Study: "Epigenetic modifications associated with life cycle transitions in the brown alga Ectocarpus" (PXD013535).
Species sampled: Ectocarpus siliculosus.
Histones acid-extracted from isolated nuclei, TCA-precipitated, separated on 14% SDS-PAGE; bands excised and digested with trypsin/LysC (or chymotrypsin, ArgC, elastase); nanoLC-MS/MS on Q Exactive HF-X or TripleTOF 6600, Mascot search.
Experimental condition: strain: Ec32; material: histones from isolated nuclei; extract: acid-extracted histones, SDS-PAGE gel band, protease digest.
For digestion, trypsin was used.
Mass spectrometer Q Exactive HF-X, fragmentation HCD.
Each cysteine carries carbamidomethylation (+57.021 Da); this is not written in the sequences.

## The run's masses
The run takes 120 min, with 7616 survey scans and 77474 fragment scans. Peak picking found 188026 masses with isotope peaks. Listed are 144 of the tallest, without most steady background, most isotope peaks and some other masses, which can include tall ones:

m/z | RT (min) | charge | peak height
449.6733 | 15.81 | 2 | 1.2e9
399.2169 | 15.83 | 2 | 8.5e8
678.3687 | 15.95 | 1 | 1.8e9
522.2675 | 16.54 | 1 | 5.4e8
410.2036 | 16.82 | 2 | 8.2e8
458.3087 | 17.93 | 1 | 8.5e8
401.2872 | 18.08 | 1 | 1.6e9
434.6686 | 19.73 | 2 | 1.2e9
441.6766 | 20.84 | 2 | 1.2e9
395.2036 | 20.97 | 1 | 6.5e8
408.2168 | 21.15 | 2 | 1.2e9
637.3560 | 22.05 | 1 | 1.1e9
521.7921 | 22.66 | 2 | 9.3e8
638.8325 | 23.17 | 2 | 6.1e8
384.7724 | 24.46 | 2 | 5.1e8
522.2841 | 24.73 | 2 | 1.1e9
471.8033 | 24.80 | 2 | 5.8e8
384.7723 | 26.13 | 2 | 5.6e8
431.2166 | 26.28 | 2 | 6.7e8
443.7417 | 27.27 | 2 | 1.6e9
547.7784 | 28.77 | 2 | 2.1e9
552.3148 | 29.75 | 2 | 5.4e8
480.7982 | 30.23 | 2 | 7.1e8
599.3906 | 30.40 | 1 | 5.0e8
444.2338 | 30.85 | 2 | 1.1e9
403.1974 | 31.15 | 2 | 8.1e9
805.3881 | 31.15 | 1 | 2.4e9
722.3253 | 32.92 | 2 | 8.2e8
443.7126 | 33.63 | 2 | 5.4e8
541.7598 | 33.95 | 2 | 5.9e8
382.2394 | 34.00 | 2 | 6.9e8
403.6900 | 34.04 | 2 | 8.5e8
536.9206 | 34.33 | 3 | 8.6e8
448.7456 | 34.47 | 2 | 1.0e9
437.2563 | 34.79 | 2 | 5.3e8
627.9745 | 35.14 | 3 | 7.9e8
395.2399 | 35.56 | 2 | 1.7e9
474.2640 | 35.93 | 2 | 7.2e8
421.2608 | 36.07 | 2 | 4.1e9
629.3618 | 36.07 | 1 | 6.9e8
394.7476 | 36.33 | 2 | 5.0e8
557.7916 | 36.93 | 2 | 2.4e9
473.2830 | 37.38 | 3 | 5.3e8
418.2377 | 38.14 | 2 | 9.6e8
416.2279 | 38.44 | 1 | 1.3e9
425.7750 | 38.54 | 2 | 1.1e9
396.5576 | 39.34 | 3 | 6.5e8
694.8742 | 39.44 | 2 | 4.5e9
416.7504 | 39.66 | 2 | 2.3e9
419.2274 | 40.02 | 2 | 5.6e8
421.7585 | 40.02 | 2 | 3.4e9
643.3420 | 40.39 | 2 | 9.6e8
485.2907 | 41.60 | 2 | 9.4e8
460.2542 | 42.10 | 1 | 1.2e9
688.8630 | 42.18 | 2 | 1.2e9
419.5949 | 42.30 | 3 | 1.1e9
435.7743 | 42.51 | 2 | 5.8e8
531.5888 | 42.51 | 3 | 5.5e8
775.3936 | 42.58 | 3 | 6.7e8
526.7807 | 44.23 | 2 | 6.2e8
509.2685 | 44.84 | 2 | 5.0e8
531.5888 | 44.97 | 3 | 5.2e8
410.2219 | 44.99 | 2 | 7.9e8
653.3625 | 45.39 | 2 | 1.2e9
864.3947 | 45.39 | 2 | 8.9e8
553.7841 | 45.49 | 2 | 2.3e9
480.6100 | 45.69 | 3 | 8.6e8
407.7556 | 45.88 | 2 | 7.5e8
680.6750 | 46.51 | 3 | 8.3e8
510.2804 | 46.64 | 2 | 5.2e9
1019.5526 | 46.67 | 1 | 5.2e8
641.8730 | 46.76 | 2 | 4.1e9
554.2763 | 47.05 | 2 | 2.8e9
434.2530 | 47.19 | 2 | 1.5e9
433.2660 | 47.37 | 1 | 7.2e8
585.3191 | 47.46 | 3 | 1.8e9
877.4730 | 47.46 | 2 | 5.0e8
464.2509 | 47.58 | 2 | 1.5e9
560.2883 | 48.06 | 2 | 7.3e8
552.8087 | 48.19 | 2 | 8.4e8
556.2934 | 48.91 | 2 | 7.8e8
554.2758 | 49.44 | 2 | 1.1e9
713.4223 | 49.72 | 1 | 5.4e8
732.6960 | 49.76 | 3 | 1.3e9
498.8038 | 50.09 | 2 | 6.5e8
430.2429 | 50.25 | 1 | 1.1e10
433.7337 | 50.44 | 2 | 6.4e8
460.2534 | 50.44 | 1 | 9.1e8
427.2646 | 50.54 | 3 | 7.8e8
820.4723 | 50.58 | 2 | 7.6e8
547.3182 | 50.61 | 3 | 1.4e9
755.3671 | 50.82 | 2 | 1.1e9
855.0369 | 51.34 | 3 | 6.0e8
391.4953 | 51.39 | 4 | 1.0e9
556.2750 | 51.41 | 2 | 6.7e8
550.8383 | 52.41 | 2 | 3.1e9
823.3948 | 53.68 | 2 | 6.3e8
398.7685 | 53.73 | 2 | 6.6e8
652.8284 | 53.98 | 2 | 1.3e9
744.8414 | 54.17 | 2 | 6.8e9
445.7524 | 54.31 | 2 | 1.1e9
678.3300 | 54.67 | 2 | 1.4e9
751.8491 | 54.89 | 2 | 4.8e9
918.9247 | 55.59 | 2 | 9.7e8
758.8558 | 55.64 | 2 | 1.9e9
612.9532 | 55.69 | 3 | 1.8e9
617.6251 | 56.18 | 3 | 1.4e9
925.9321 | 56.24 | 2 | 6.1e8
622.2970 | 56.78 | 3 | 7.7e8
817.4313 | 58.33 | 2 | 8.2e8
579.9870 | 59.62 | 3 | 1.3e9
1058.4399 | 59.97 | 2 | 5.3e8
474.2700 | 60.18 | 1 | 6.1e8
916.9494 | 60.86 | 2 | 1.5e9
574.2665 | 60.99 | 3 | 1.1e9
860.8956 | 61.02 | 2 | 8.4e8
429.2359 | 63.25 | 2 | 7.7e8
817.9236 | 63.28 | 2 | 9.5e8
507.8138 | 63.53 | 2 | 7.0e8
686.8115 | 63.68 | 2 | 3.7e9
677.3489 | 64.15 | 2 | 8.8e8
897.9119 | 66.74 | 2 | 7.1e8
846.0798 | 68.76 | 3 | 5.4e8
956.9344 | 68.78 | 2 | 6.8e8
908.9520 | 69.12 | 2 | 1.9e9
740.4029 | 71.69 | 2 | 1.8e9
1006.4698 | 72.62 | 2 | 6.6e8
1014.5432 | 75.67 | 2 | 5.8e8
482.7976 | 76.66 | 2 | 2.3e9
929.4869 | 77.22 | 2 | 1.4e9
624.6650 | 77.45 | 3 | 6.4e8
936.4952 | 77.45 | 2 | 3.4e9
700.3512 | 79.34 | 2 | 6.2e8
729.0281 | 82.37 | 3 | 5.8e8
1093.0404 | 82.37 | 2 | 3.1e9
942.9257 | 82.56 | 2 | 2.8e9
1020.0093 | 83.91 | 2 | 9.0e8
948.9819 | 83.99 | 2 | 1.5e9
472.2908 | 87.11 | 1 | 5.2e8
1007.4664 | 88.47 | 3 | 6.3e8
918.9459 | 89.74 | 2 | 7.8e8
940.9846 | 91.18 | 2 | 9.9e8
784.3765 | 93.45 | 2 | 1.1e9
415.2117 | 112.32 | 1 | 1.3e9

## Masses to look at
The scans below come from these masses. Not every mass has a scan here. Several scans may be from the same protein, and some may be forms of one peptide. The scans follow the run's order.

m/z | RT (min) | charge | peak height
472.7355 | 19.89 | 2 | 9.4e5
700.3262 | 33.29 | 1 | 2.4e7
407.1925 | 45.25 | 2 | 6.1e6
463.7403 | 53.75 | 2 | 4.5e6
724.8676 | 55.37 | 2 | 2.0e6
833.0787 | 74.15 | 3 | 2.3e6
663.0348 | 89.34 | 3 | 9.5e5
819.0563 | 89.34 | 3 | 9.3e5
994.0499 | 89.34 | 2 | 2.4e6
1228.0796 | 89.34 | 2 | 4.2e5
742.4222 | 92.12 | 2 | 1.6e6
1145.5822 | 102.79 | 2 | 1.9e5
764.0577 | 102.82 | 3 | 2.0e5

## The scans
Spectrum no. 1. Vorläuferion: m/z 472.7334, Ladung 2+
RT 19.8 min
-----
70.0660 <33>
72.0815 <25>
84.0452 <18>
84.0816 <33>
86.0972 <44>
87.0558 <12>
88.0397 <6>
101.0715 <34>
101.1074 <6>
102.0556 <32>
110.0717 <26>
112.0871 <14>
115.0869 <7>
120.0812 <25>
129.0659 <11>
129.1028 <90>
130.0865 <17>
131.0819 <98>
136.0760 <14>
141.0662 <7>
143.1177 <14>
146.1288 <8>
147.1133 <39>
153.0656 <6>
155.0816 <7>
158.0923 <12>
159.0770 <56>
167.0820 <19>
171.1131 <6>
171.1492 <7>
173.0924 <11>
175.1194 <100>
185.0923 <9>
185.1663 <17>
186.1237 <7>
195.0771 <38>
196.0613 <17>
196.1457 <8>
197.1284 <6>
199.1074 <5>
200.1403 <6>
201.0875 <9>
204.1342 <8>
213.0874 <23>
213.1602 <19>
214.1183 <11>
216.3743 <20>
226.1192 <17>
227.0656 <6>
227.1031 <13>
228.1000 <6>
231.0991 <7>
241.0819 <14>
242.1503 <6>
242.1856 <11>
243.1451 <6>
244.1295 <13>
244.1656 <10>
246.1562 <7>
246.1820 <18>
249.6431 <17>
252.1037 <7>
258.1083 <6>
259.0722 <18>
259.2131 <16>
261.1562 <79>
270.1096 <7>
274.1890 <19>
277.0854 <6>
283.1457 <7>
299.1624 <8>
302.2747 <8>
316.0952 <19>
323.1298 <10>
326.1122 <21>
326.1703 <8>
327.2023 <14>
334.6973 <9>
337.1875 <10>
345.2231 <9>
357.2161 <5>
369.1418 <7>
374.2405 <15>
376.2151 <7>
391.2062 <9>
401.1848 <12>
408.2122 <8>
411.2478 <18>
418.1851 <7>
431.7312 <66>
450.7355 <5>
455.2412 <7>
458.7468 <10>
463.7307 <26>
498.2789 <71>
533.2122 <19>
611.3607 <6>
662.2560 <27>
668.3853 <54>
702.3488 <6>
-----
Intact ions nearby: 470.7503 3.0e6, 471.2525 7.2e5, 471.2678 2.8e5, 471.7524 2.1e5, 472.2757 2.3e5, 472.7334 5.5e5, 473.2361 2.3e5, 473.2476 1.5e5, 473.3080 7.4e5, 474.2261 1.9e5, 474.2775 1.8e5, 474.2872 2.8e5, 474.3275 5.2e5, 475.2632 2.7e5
Fragment assignments:
y1+	175.12
y4+	498.28
y6+	668.39
imm. L/I	86.10
a1+	102.06
imm. H	110.07
p-H2O++	463.73
imm. V	72.08
b2-CH4SO+	213.09
y2+	274.19
b3-H2O+	316.10
y3+	411.25
b2-H2O+	259.07
imm. E-H2O	84.05
y4++	249.64
imm. R-NH3	112.09
y1-NH3+	158.09
y6++	334.70
y7++	408.21
y7-CH4SO++	376.22
b3-CH4SO+	270.11
b2+	277.09
y5+	611.36
Possible identities:
1. EM(ox)GISHVR	95%

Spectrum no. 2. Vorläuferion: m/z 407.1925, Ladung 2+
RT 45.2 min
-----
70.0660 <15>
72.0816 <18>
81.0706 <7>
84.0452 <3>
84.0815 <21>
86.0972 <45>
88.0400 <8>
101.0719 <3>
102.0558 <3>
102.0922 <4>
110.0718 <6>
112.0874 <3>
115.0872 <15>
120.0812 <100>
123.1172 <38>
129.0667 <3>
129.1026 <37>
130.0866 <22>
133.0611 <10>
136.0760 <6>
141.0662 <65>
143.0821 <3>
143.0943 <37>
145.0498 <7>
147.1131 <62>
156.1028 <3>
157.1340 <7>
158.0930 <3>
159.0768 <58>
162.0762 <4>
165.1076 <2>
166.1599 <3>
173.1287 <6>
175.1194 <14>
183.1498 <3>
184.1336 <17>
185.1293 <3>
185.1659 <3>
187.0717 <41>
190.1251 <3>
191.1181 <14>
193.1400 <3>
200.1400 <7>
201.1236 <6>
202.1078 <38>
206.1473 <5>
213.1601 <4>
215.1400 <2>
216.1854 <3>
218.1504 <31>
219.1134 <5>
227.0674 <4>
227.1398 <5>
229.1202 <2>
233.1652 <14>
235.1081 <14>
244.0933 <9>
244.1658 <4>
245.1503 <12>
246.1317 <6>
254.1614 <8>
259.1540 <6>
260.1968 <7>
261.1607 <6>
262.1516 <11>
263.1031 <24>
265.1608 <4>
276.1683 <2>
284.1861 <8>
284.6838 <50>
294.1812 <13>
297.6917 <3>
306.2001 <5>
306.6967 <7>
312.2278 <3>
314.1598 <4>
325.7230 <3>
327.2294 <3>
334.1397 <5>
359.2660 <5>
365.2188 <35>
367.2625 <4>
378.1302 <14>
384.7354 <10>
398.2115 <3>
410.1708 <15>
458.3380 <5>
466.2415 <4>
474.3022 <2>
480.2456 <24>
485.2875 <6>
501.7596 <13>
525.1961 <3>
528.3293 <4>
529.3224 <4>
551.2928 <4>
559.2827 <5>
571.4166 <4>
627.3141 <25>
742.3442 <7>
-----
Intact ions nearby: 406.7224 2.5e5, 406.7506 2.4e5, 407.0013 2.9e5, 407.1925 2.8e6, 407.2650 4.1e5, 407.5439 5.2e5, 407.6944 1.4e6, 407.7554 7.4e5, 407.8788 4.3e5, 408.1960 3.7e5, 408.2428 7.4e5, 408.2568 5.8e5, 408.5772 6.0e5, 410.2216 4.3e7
Fragment assignments:
imm. F	120.08
y1+	147.11
a2+	159.08
b2+	187.07
y1-H2O+	129.10
y3+	365.22
y2+	218.15
y5+	627.31
y4+	480.25
y1-NH3+	130.09
imm. K-NH3	84.08
internal-FDF	410.17
internal-DFD	378.13
imm. D	88.04
y6+	742.34
y2-H2O+	200.14
y2-NH3+	201.12
b3+	334.14
y5++	314.16
internal-DFDF	525.20
Possible identities:
1. ADFDFAK	99%

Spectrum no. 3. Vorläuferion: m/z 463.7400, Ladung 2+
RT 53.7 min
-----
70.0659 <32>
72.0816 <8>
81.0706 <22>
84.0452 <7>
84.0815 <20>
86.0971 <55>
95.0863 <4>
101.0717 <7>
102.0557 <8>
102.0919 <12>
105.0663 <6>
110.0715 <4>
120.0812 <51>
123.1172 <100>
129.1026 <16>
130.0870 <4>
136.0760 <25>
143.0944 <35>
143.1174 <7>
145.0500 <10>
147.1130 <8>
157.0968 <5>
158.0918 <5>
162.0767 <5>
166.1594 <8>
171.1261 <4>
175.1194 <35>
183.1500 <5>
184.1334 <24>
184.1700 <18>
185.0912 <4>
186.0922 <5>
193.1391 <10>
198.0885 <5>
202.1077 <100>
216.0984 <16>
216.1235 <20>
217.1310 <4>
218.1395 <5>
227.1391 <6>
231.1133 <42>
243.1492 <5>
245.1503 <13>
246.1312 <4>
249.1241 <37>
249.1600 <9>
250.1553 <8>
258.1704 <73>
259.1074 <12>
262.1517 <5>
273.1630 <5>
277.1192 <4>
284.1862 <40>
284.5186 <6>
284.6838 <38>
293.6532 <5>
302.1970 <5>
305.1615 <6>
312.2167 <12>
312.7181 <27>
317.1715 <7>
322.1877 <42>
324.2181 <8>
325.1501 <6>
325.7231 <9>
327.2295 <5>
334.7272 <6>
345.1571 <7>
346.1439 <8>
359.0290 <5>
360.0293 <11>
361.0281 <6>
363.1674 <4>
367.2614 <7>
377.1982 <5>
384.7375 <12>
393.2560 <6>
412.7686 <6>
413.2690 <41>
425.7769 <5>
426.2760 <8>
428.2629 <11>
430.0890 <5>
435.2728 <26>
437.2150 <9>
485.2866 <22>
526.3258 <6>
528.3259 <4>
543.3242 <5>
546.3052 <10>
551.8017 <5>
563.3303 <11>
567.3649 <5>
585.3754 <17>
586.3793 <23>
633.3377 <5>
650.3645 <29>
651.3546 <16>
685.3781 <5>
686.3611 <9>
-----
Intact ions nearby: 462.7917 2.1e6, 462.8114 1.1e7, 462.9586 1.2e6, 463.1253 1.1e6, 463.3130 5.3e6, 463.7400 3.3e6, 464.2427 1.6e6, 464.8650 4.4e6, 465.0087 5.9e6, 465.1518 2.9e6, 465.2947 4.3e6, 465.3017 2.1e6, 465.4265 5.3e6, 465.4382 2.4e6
Fragment assignments:
imm. L/I	86.10
imm. F	120.08
y2+	322.19
a2+	249.12
y1+	175.12
y5+	650.36
y3+	435.27
b2-H2O+	259.11
y4+	563.33
y4-NH3+	546.31
a1+	102.06
b3-H2O+	346.14
imm. Q	101.07
imm. E-H2O	84.05
internal-FSQ-H2O	345.16
y5-NH3++	317.17
y2-NH3+	305.16
y5-NH3+	633.34
y1-NH3+	158.09
b2+	277.12
internal-FSQ	363.17
Possible identities:
1. EFSQIFR	85%

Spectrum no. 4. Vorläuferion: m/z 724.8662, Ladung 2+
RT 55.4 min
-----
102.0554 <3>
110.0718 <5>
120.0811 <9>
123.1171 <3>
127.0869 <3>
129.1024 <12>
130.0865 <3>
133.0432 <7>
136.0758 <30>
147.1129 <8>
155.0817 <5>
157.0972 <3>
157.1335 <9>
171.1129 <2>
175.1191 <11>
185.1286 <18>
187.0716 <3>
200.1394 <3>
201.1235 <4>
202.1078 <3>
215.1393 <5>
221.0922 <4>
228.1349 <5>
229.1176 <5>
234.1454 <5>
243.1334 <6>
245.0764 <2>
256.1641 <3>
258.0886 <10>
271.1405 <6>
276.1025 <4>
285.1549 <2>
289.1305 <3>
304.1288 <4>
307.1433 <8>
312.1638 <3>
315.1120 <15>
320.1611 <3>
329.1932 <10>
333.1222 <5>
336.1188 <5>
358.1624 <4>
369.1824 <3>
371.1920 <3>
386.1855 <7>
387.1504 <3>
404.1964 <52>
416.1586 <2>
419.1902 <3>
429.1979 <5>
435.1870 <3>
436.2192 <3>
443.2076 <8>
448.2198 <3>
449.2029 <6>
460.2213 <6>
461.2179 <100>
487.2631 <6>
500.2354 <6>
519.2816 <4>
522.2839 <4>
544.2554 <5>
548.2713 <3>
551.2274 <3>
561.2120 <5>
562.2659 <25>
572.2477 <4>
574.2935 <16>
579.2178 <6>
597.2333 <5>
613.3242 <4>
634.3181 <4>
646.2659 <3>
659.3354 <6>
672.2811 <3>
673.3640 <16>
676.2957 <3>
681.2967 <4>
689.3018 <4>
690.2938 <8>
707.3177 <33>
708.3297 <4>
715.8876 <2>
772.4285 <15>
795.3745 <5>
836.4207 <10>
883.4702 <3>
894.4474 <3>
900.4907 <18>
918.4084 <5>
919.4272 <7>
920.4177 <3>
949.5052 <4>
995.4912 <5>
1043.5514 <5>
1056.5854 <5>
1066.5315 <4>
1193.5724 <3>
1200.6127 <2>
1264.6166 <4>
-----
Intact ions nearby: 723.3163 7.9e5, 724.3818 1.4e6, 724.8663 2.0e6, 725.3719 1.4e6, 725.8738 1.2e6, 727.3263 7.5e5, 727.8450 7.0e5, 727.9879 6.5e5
Fragment assignments:
b2+	185.13
y1-H2O+	129.10
y8+	836.42
a2+	157.13
y1+	147.11
b5+	500.24
y7-CH4SO+	659.34
y2+	234.15
y9+	949.51
b6+	613.32
y5+	519.28
y12+	1264.62
y1-NH3+	130.09
imm. E	102.06
b4+	371.19
y11+	1193.57
b3+	256.16
y12-CH4SO+	1200.61
Possible identities:
1. IAADELIGM(ox)GEVSK	90%
Further peaks fit a co-eluting peptide: LDYGVQVVSGTPGR (2+, m/z 724.38): y1+ 175.12, b2+ 229.12, y3+ 329.19, b4+ 449.20, y5+ 487.26, b5+ 548.27, y6+ 574.29, y7+ 673.36, y8+ 772.43, y9+ 900.49, y11+ 1056.59

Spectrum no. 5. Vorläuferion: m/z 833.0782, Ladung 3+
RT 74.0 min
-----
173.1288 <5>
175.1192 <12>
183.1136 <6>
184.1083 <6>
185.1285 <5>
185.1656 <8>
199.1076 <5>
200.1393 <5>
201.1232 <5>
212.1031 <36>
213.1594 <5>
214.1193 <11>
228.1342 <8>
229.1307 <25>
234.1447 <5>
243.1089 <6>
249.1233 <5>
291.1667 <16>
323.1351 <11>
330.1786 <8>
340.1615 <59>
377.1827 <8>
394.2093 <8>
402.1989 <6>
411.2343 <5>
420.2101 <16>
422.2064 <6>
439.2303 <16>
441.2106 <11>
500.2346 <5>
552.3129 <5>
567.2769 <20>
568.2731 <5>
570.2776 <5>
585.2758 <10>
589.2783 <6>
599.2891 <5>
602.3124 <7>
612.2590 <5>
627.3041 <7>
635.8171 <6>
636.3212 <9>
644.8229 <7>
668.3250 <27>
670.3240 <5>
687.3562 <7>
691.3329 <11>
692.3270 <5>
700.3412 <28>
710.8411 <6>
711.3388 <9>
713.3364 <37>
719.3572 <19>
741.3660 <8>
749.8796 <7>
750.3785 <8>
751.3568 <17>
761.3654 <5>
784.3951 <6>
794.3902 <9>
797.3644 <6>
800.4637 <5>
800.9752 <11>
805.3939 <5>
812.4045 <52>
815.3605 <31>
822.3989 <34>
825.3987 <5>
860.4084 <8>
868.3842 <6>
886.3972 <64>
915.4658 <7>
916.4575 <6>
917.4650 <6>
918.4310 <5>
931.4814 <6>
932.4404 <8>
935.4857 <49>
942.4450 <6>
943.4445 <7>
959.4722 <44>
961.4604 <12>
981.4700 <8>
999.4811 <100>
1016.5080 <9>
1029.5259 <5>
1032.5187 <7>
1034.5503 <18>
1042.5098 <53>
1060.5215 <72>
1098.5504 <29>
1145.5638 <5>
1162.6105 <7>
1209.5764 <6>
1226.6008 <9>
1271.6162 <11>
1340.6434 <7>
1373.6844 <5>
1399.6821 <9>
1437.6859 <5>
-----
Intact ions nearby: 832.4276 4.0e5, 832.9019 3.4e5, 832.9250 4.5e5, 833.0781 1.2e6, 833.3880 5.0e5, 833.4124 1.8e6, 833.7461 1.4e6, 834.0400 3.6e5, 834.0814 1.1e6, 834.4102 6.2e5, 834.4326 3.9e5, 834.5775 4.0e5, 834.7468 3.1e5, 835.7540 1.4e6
Fragment assignments:
y9+	999.48
b9+	1060.52
y8+	886.40
internal-PNQ	340.16
b9-H2O+	1042.51
b7+	812.40
y9-CH4SO+	935.49
b8+	959.47
b6+	713.34
internal-PN	212.10
y8-CH4SO+	822.40
y7+	815.36
y10+	1098.55
b12++	700.34
y6+	668.33
y5+	567.28
y13++	719.36
y10-CH4SO+	1034.55
y7-CH4SO+	751.36
internal-PNQV	439.23
y3+	291.17
y4+	420.21
b11+	1271.62
b12-H2O++	691.33
b2+	214.12
internal-TPNQ	441.21
b5+	585.28
y18-H2O++	1016.51
b7-H2O+	794.39
y11+	1226.60
b12+	1399.68
y13-NH3++ isotope	711.34
y9-H2O+	981.47
b13++ isotope	750.38
internal-VL-CO	185.17
b13-NH3++	741.37
internal-QV	228.13
b13++	749.88
y12+	1340.64
y11-CH4SO+	1162.61
b11-H2O++	627.30
y13-CH4SO++	687.36
y4-H2O+	402.20
a8+	931.48
y11-NH3+	1209.58
y13-NH3++	710.84
y8-H2O+	868.38
internal-PN-CO	184.11
b8-NH3+	942.45
internal-NQ	243.11
y14-NH3++	761.37
internal-QV-CO	200.14
internal-LA	185.13
internal-VL	213.16
internal-FT	249.12
internal-TP	199.11
y2+	234.14
internal-PNQVL	552.31
Possible identities:
1. VNFSHQVFTPNQVLAM(ox)TFEGSK	99%

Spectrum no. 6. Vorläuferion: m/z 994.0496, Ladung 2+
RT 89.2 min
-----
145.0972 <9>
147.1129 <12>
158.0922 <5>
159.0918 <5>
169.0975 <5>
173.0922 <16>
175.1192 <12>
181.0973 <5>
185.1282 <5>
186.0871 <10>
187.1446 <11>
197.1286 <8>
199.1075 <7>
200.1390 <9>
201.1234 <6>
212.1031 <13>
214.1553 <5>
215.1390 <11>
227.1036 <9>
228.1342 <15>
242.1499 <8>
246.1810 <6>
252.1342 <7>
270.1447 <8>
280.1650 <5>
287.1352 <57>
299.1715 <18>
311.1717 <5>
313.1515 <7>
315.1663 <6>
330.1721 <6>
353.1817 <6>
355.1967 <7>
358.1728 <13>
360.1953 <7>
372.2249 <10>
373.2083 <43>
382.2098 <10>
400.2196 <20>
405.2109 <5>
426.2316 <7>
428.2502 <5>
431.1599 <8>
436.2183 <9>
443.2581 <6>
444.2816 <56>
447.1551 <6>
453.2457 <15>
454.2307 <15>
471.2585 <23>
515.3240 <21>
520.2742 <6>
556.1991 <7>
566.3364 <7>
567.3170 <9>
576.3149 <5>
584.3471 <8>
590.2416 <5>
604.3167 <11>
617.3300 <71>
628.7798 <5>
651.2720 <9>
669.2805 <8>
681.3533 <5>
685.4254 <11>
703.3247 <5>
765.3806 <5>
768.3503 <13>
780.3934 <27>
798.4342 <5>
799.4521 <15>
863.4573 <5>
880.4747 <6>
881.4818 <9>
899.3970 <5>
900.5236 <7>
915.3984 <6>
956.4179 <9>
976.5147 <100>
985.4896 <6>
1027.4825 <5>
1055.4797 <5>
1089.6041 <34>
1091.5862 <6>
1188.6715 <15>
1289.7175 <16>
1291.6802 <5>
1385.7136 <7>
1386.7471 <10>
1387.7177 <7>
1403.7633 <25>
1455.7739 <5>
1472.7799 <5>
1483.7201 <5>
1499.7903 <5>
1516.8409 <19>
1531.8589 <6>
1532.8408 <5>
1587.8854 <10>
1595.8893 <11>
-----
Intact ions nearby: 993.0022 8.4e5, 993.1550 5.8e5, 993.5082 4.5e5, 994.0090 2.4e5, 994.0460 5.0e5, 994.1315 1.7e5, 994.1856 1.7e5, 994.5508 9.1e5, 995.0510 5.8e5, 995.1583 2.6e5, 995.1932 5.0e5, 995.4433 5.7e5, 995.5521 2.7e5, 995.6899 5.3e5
Fragment assignments:
y8+	976.51
y5+	617.33
b3+	287.14
y3+	373.21
y9+	1089.60
y6+	780.39
y12+	1403.76
b5+	471.26
b4+	400.22
y13+	1516.84
internal-ANL	299.17
b2+	173.09
y11+	1289.72
b5-H2O+	453.25
y10+	1188.67
b5-NH3+	454.23
internal-NL	228.13
y1+	147.11
internal-PVYPF	604.32
a4+	372.22
internal-AN	186.09
y14+	1587.89
b4-H2O+	382.21
internal-PE	227.10
a2+	145.10
b6-NH3+	567.32
internal-NL-CO	200.14
b9-NH3+	881.48
internal-PV	197.13
internal-PVY	360.20
internal-PE-CO	199.11
y3-H2O+	355.20
a5+	443.26
internal-NTV	315.17
internal-TV	201.12
y4+	520.27
b7-NH3+	681.35
internal-AN-CO	158.09
internal-LA	185.13
internal-LNTV	428.25
Possible identities:
1. TANLALNTVIPVYPFPEK	99%

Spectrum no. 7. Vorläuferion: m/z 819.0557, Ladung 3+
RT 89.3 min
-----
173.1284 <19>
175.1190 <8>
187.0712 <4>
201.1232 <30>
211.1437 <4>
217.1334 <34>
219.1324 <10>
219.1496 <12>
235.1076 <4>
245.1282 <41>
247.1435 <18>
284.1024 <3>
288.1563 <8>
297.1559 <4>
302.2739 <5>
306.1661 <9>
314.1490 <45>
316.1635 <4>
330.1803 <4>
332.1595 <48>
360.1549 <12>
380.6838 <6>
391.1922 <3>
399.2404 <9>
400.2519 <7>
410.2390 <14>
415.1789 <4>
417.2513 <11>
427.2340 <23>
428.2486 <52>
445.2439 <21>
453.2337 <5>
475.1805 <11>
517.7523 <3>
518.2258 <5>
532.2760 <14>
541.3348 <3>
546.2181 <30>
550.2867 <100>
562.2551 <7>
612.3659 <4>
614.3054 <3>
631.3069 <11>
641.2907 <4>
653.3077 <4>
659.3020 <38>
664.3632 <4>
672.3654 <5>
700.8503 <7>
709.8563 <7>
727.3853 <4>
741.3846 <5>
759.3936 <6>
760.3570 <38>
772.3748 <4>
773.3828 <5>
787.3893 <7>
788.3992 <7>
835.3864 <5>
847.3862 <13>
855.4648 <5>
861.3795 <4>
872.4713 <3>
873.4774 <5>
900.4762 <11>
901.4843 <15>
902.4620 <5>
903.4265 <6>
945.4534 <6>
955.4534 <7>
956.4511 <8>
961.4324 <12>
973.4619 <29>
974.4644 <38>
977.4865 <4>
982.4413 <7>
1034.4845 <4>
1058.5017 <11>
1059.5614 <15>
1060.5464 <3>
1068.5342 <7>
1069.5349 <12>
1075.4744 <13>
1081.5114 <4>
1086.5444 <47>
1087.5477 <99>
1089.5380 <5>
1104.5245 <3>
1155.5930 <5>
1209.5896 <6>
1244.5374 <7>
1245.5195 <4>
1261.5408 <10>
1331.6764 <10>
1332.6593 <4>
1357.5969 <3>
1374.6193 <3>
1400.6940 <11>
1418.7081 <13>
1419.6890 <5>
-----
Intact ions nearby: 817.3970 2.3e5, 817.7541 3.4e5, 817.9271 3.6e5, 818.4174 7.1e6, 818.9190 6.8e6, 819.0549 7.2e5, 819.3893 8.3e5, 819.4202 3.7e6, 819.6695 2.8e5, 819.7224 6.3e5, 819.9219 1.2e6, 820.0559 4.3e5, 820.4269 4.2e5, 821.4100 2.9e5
Fragment assignments:
y6++	332.16
y7+	760.36
b2+	247.14
y10+	1075.47
y8+	847.39
y9+	961.43
a2+	219.15
y11+	1261.54
y1+	175.12
y5+	562.26
y11-NH3+	1244.54
b9+	982.44
y7++	380.68
b8-H2O+	835.39
b10+	1081.51
y3+	391.19
y12-NH3+	1357.60
y12+	1374.62
Possible identities:
1. VFLSSGDFEVLWNNSPTGNTDR	99%
Further peaks fit a co-eluting peptide: GEKIPFDDAIPFSLS (2+, m/z 818.42): b2+ 187.07, y2+ 219.13, y3+ 306.17, b4+ 428.25, y4+ 453.23, y5+ 550.29, b6+ 672.37, b9+ 973.46, b10+ 1086.54

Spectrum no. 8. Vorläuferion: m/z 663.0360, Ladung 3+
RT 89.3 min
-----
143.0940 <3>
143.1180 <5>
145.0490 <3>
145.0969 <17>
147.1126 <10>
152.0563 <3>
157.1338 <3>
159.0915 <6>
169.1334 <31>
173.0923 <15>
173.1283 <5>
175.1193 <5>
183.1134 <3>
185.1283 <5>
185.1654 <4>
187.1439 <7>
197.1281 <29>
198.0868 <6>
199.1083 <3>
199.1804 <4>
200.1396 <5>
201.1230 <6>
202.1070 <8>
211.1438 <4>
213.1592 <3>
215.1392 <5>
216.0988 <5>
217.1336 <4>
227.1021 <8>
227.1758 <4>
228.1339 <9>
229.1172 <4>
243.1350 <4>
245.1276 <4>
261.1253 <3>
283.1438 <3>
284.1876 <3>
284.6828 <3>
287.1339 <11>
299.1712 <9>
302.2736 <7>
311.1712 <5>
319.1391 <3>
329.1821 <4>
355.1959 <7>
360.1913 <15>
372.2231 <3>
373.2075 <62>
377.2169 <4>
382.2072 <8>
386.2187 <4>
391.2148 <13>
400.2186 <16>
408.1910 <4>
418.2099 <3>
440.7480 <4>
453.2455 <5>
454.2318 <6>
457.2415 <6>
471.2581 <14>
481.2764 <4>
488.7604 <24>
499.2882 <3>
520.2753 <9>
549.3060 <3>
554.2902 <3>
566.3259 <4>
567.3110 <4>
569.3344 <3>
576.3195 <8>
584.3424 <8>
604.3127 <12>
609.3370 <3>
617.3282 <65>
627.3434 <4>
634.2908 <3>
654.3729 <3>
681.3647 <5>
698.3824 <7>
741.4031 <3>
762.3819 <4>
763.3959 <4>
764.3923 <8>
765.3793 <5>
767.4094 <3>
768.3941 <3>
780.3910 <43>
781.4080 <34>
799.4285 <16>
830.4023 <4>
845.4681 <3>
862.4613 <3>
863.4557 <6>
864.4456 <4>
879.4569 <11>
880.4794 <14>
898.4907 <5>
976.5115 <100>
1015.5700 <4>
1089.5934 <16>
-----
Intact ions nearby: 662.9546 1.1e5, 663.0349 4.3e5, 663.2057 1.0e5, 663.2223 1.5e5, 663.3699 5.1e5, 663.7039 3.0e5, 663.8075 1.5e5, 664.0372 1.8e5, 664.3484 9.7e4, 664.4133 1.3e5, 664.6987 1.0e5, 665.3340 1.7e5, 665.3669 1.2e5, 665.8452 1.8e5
Same neutral mass as scan 6, at another charge and at about the same time. The peaks in common include scan 6's b5+, y1+, y3+, y4+, y5+, y6+, y8+ and y9+.
Fragment assignments:
y8+	976.51
y5+	617.33
y3+	373.21
y6+	780.39
internal-PV-CO	169.13
internal-PV	197.13
y8++	488.76
a2+	145.10
b4+	400.22
b8+	799.43
y9+	1089.59
internal-PVY	360.19
b2+	173.09
b5+	471.26
b9-H2O+	880.48
internal-PVYPF	604.31
y7+	879.46
b3+	287.13
y1+	147.11
internal-NL	228.13
internal-ANL	299.17
y4+	520.28
b4-H2O+	382.21
internal-PE	227.10
b6+	584.34
y3-H2O+	355.20
b7+	698.38
internal-PVYP	457.24
b5-NH3+	454.23
internal-TV	201.12
internal-NT-H2O	198.09
internal-TV-CO	173.13
internal-NL-CO	200.14
b5-H2O+	453.25
internal-LNT-H2O	311.17
internal-LA	185.13
b9+	898.49
internal-NT	216.10
internal-IP	211.14
b6-H2O+	566.33
internal-VI-CO	185.17
b6-NH3+	567.31
internal-PF	245.13
internal-YPF	408.19
internal-PF-CO	217.13
internal-LNT	329.18
y6-H2O+	762.38
a4+	372.22
internal-TV-H2O	183.11
internal-YP	261.13
internal-PE-CO	199.11
internal-LA-CO	157.13
internal-VI	213.16
Possible identities:
1. TANLALNTVIPVYPFPEK	99%

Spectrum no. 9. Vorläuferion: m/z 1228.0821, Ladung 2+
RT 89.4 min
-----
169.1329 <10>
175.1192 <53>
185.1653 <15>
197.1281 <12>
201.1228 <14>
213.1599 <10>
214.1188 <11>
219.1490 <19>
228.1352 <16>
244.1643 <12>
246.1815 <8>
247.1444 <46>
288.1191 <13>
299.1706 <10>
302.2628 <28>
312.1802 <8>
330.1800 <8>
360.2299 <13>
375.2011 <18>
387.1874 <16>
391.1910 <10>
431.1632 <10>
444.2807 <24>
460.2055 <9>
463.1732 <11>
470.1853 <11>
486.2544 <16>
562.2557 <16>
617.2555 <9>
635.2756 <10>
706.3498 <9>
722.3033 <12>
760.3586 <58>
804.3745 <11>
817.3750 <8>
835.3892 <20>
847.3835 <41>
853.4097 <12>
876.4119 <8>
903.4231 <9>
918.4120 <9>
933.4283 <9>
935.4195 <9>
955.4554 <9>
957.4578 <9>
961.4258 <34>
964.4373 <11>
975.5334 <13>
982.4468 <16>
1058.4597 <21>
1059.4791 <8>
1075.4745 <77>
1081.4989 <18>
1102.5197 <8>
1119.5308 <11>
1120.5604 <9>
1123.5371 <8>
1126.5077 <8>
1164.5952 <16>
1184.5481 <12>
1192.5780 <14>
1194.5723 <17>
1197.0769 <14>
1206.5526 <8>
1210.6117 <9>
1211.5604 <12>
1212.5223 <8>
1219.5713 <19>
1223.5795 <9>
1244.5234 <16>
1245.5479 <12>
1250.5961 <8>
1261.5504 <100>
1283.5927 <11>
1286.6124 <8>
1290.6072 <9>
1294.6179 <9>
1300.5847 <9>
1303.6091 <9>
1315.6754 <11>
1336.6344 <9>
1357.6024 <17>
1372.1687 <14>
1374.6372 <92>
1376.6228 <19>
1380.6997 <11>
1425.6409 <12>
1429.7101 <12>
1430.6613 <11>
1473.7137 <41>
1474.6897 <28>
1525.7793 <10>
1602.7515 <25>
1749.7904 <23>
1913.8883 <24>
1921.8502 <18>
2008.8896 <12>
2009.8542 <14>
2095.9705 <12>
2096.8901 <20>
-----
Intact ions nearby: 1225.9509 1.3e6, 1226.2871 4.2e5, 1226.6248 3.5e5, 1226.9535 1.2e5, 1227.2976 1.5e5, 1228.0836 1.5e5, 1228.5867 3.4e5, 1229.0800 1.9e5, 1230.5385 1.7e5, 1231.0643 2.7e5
Same neutral mass as scan 7, in a different charge state and at about the same time. Shared peaks include scan 7's y3+, y5+, y7+, y8+, y9+, y10+, y11+ and y12+.
Fragment assignments:
y11+	1261.55
y12+	1374.64
y10+	1075.47
y7+	760.36
y1+	175.12
b2+	247.14
y13+	1473.71
y8+	847.38
y9+	961.43
y14+	1602.75
y15+	1749.79
y10-NH3+	1058.46
b8-H2O+	835.39
p-NH3++	1219.57
a2+	219.15
b10+	1081.50
y17+	1921.85
y12-NH3+	1357.60
y5+	562.26
y11-NH3+	1244.52
b9+	982.45
internal-VL-CO	185.17
internal-LS	201.12
b3+	360.23
y19+	2095.97
b8+	853.41
y18+	2008.89
b9-H2O+	964.44
b12+	1380.70
internal-VL	213.16
y3+	391.19
b7+	706.35
Possible identities:
1. VFLSSGDFEVLWNNSPTGNTDR	99%

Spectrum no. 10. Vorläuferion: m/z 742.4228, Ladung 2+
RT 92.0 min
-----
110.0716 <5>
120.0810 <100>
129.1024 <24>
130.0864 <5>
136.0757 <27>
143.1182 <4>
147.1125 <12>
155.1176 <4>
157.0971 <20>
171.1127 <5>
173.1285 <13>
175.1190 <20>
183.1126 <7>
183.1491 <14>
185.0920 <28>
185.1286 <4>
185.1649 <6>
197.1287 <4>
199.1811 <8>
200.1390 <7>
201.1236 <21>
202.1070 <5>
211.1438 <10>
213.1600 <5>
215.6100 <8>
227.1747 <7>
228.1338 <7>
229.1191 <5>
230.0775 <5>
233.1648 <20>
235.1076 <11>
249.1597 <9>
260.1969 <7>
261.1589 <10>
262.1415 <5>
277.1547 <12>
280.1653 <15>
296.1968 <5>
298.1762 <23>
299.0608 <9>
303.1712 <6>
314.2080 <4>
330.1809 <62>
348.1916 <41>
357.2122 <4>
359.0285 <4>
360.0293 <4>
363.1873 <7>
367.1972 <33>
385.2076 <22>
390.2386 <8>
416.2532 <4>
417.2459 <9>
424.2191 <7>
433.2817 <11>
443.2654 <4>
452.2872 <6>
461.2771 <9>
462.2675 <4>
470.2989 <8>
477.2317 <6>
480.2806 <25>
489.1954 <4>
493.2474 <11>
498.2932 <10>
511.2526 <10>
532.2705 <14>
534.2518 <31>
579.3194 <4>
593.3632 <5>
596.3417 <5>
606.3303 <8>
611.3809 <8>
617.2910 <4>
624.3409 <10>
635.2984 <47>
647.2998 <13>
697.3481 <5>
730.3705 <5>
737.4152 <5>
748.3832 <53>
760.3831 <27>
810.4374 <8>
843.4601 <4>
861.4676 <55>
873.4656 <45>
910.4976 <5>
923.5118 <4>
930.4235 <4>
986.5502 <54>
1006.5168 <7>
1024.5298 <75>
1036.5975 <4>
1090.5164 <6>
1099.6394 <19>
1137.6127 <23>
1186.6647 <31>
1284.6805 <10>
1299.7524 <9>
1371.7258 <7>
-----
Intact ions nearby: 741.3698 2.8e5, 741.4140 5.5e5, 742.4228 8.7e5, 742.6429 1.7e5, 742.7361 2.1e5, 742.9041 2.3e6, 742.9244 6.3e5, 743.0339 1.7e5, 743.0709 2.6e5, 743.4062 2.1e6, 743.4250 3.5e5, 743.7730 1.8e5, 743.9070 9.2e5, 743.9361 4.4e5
Fragment assignments:
y8+	986.55
y7+	873.47
b4-H2O+	367.20
y10+	1186.66
b2+	185.09
y6+	760.38
b5-H2O+	480.28
b3+	298.18
b4+	385.21
a2+	157.10
y1+	175.12
y9+	1099.64
b3-H2O+	280.17
y4+	532.27
y5+	647.30
b5+	498.29
y3+	417.25
y11+	1299.75
b6+	611.38
a5+	470.30
b6-H2O+	593.36
internal-LSI-H2O	296.20
internal-LSI	314.21
a4+	357.21
Possible identities:
1. SPLSIILIDDLER	99%
Further peaks fit a co-eluting peptide: LSFLYLLTGNTDK (2+, m/z 742.90): y1+ 147.11, b2+ 201.12, y2+ 262.14, b3+ 348.19, y3+ 363.19, b4+ 461.28, y4+ 477.23, y5+ 534.25, b5+ 624.34, y6+ 635.30, y7+ 748.38, y8+ 861.47, y9+ 1024.53, y10+ 1137.61, y11+ 1284.68

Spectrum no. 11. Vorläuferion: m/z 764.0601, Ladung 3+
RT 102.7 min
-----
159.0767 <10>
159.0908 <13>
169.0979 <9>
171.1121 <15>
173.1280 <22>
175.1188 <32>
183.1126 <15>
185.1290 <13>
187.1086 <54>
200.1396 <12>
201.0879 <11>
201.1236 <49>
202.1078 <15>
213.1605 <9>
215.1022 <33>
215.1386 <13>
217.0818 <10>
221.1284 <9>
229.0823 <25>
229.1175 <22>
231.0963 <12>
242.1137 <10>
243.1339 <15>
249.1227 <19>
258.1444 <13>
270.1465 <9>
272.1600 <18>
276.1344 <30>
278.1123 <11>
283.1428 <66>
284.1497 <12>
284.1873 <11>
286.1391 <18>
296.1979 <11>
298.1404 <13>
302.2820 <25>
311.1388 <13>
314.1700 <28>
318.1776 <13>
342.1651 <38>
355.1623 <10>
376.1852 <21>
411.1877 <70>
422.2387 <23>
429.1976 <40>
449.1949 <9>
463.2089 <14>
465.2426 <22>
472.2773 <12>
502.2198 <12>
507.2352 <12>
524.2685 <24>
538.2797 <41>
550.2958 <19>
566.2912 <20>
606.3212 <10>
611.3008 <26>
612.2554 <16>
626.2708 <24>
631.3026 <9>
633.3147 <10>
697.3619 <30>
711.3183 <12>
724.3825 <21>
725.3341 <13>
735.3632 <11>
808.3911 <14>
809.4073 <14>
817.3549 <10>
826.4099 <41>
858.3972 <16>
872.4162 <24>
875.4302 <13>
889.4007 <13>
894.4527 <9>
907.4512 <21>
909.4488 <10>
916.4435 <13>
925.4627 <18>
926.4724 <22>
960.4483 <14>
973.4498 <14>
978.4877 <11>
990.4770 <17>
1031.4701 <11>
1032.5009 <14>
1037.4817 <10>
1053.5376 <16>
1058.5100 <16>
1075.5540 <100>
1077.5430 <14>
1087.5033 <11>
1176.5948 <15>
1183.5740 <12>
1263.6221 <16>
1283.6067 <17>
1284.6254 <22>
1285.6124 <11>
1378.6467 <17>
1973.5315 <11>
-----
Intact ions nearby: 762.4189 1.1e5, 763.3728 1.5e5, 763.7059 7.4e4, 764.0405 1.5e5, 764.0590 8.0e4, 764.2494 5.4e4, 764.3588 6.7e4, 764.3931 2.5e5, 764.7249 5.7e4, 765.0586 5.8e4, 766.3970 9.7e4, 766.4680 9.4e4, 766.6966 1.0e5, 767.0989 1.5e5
Fragment assignments:
y10+	1075.55
b4-H2O+	411.19
y10++	538.28
b4+	429.20
b3+	342.17
a3+	314.17
b6-H2O+	611.30
b2+	229.08
b5-H2O+	524.27
y4+	465.24
b7-H2O+	724.38
y8+	907.45
y5+	566.29
internal-SLA	272.16
internal-AVD	286.14
y13+	1378.65
y10-NH3+	1058.51
y12+	1263.62
y11+	1176.59
y3+	318.18
a2+	201.09
y9+	978.49
internal-TPA	270.15
Possible identities:
1. (ac)-ADLSLSLAVDSTPANNLTFGNK	99%
Further peaks fit a co-eluting peptide: DVFTGIGSEVTEQVEFGAFQK (3+, m/z 763.37): b2+ 215.10, y3+ 422.24, y5+ 550.30, y6+ 697.36, y7+ 826.41, y9+ 1053.54

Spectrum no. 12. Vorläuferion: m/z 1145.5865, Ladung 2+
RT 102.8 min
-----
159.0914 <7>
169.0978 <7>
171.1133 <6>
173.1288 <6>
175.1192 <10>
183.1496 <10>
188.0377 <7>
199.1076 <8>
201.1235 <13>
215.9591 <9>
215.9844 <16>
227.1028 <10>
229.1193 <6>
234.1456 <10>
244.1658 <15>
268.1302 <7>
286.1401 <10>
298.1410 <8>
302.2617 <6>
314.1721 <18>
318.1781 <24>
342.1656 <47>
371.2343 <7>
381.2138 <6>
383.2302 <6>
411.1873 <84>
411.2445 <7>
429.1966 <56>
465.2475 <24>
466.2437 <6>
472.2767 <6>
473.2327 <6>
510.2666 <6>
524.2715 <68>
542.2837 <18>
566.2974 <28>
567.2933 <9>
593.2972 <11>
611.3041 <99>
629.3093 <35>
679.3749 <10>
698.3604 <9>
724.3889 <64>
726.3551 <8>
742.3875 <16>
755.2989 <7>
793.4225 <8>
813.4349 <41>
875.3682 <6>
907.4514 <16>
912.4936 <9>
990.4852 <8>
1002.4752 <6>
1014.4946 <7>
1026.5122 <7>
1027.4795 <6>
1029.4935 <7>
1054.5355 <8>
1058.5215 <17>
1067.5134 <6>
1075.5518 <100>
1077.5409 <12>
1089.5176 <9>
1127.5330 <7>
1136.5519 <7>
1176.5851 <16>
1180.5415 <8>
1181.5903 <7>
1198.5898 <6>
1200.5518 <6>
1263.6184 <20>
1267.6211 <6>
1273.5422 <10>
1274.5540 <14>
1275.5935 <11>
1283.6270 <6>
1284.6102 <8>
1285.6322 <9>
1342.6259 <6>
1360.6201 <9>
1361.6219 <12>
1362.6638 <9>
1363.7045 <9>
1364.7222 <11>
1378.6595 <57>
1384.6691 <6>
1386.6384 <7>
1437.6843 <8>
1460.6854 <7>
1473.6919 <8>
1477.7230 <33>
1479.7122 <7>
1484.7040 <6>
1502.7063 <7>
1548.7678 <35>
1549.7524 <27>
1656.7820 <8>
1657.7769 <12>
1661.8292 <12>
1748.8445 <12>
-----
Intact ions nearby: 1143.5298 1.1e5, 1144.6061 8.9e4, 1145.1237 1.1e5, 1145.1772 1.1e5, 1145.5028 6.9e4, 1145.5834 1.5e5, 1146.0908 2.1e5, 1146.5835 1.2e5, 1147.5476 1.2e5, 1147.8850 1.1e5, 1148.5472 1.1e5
Same neutral mass as scan 11, in a different charge state and at about the same time. Recurring here: scan 11's y3+, y4+, y5+, y8+, y10+, y11+, y12+ and y13+.
Fragment assignments:
y10+	1075.55
b6-H2O+	611.30
b4-H2O+	411.19
b5-H2O+	524.27
b7-H2O+	724.39
y13+	1378.66
b4+	429.20
b3+	342.17
b8+	813.43
y15+	1548.77
b6+	629.31
y14+	1477.72
y5+	566.30
y4+	465.25
y3+	318.18
y12+	1263.62
a3+	314.17
b5+	542.28
y10-NH3+	1058.52
y11+	1176.59
y8+	907.45
b7+	742.39
internal-LS	201.12
y13-NH3+	1361.62
y16+	1661.83
internal-AVD	286.14
y6+	679.37
b9+	912.49
internal-TP	199.11
y7+	793.42
y14-NH3+	1460.69
b15-H2O+	1479.71
internal-PA	169.10
internal-PANNL	510.27
internal-LS-CO	173.13
internal-AV	171.11
internal-DL	229.12
Possible identities:
1. (ac)-ADLSLSLAVDSTPANNLTFGNK	99%

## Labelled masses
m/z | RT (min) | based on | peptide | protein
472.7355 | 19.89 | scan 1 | EM(ox)GISHVR | Vesicle-fusing ATPase (D8LTY3)
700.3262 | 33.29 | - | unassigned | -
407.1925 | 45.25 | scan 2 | ADFDFAK | Vesicle-fusing ATPase (D8LTY3)
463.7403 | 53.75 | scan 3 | EFSQIFR | Vesicle-fusing ATPase (D8LTY3)
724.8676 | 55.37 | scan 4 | IAADELIGM(ox)GEVSK | Vesicle-fusing ATPase (D8LTY3)
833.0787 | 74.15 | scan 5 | VNFSHQVFTPNQVLAM(ox)TFEGSK | Vesicle-fusing ATPase (D8LTY3)
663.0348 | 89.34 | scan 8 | TANLALNTVIPVYPFPEK | Vesicle-fusing ATPase (D8LTY3)
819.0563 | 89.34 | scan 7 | VFLSSGDFEVLWNNSPTGNTDR | Vesicle-fusing ATPase (D8LTY3)
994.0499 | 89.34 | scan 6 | TANLALNTVIPVYPFPEK | Vesicle-fusing ATPase (D8LTY3)
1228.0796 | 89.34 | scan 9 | VFLSSGDFEVLWNNSPTGNTDR | Vesicle-fusing ATPase (D8LTY3)
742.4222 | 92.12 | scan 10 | SPLSIILIDDLER | Vesicle-fusing ATPase (D8LTY3)
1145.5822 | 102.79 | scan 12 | (ac)-ADLSLSLAVDSTPANNLTFGNK | Vesicle-fusing ATPase (D8LTY3)
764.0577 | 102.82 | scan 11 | (ac)-ADLSLSLAVDSTPANNLTFGNK | Vesicle-fusing ATPase (D8LTY3)

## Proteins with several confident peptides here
- Scans 1, 2, 3, 4, 5, 6, 7, 8, 9, 10, 11 and 12: 9 peptides of Vesicle-fusing ATPase (Esi_0090_0056, D8LTY3). These scans cover residues 2-45, 75-92, 129-150, 215-221, 230-236, 251-258, 571-584 and 598-610 of its 749 residues.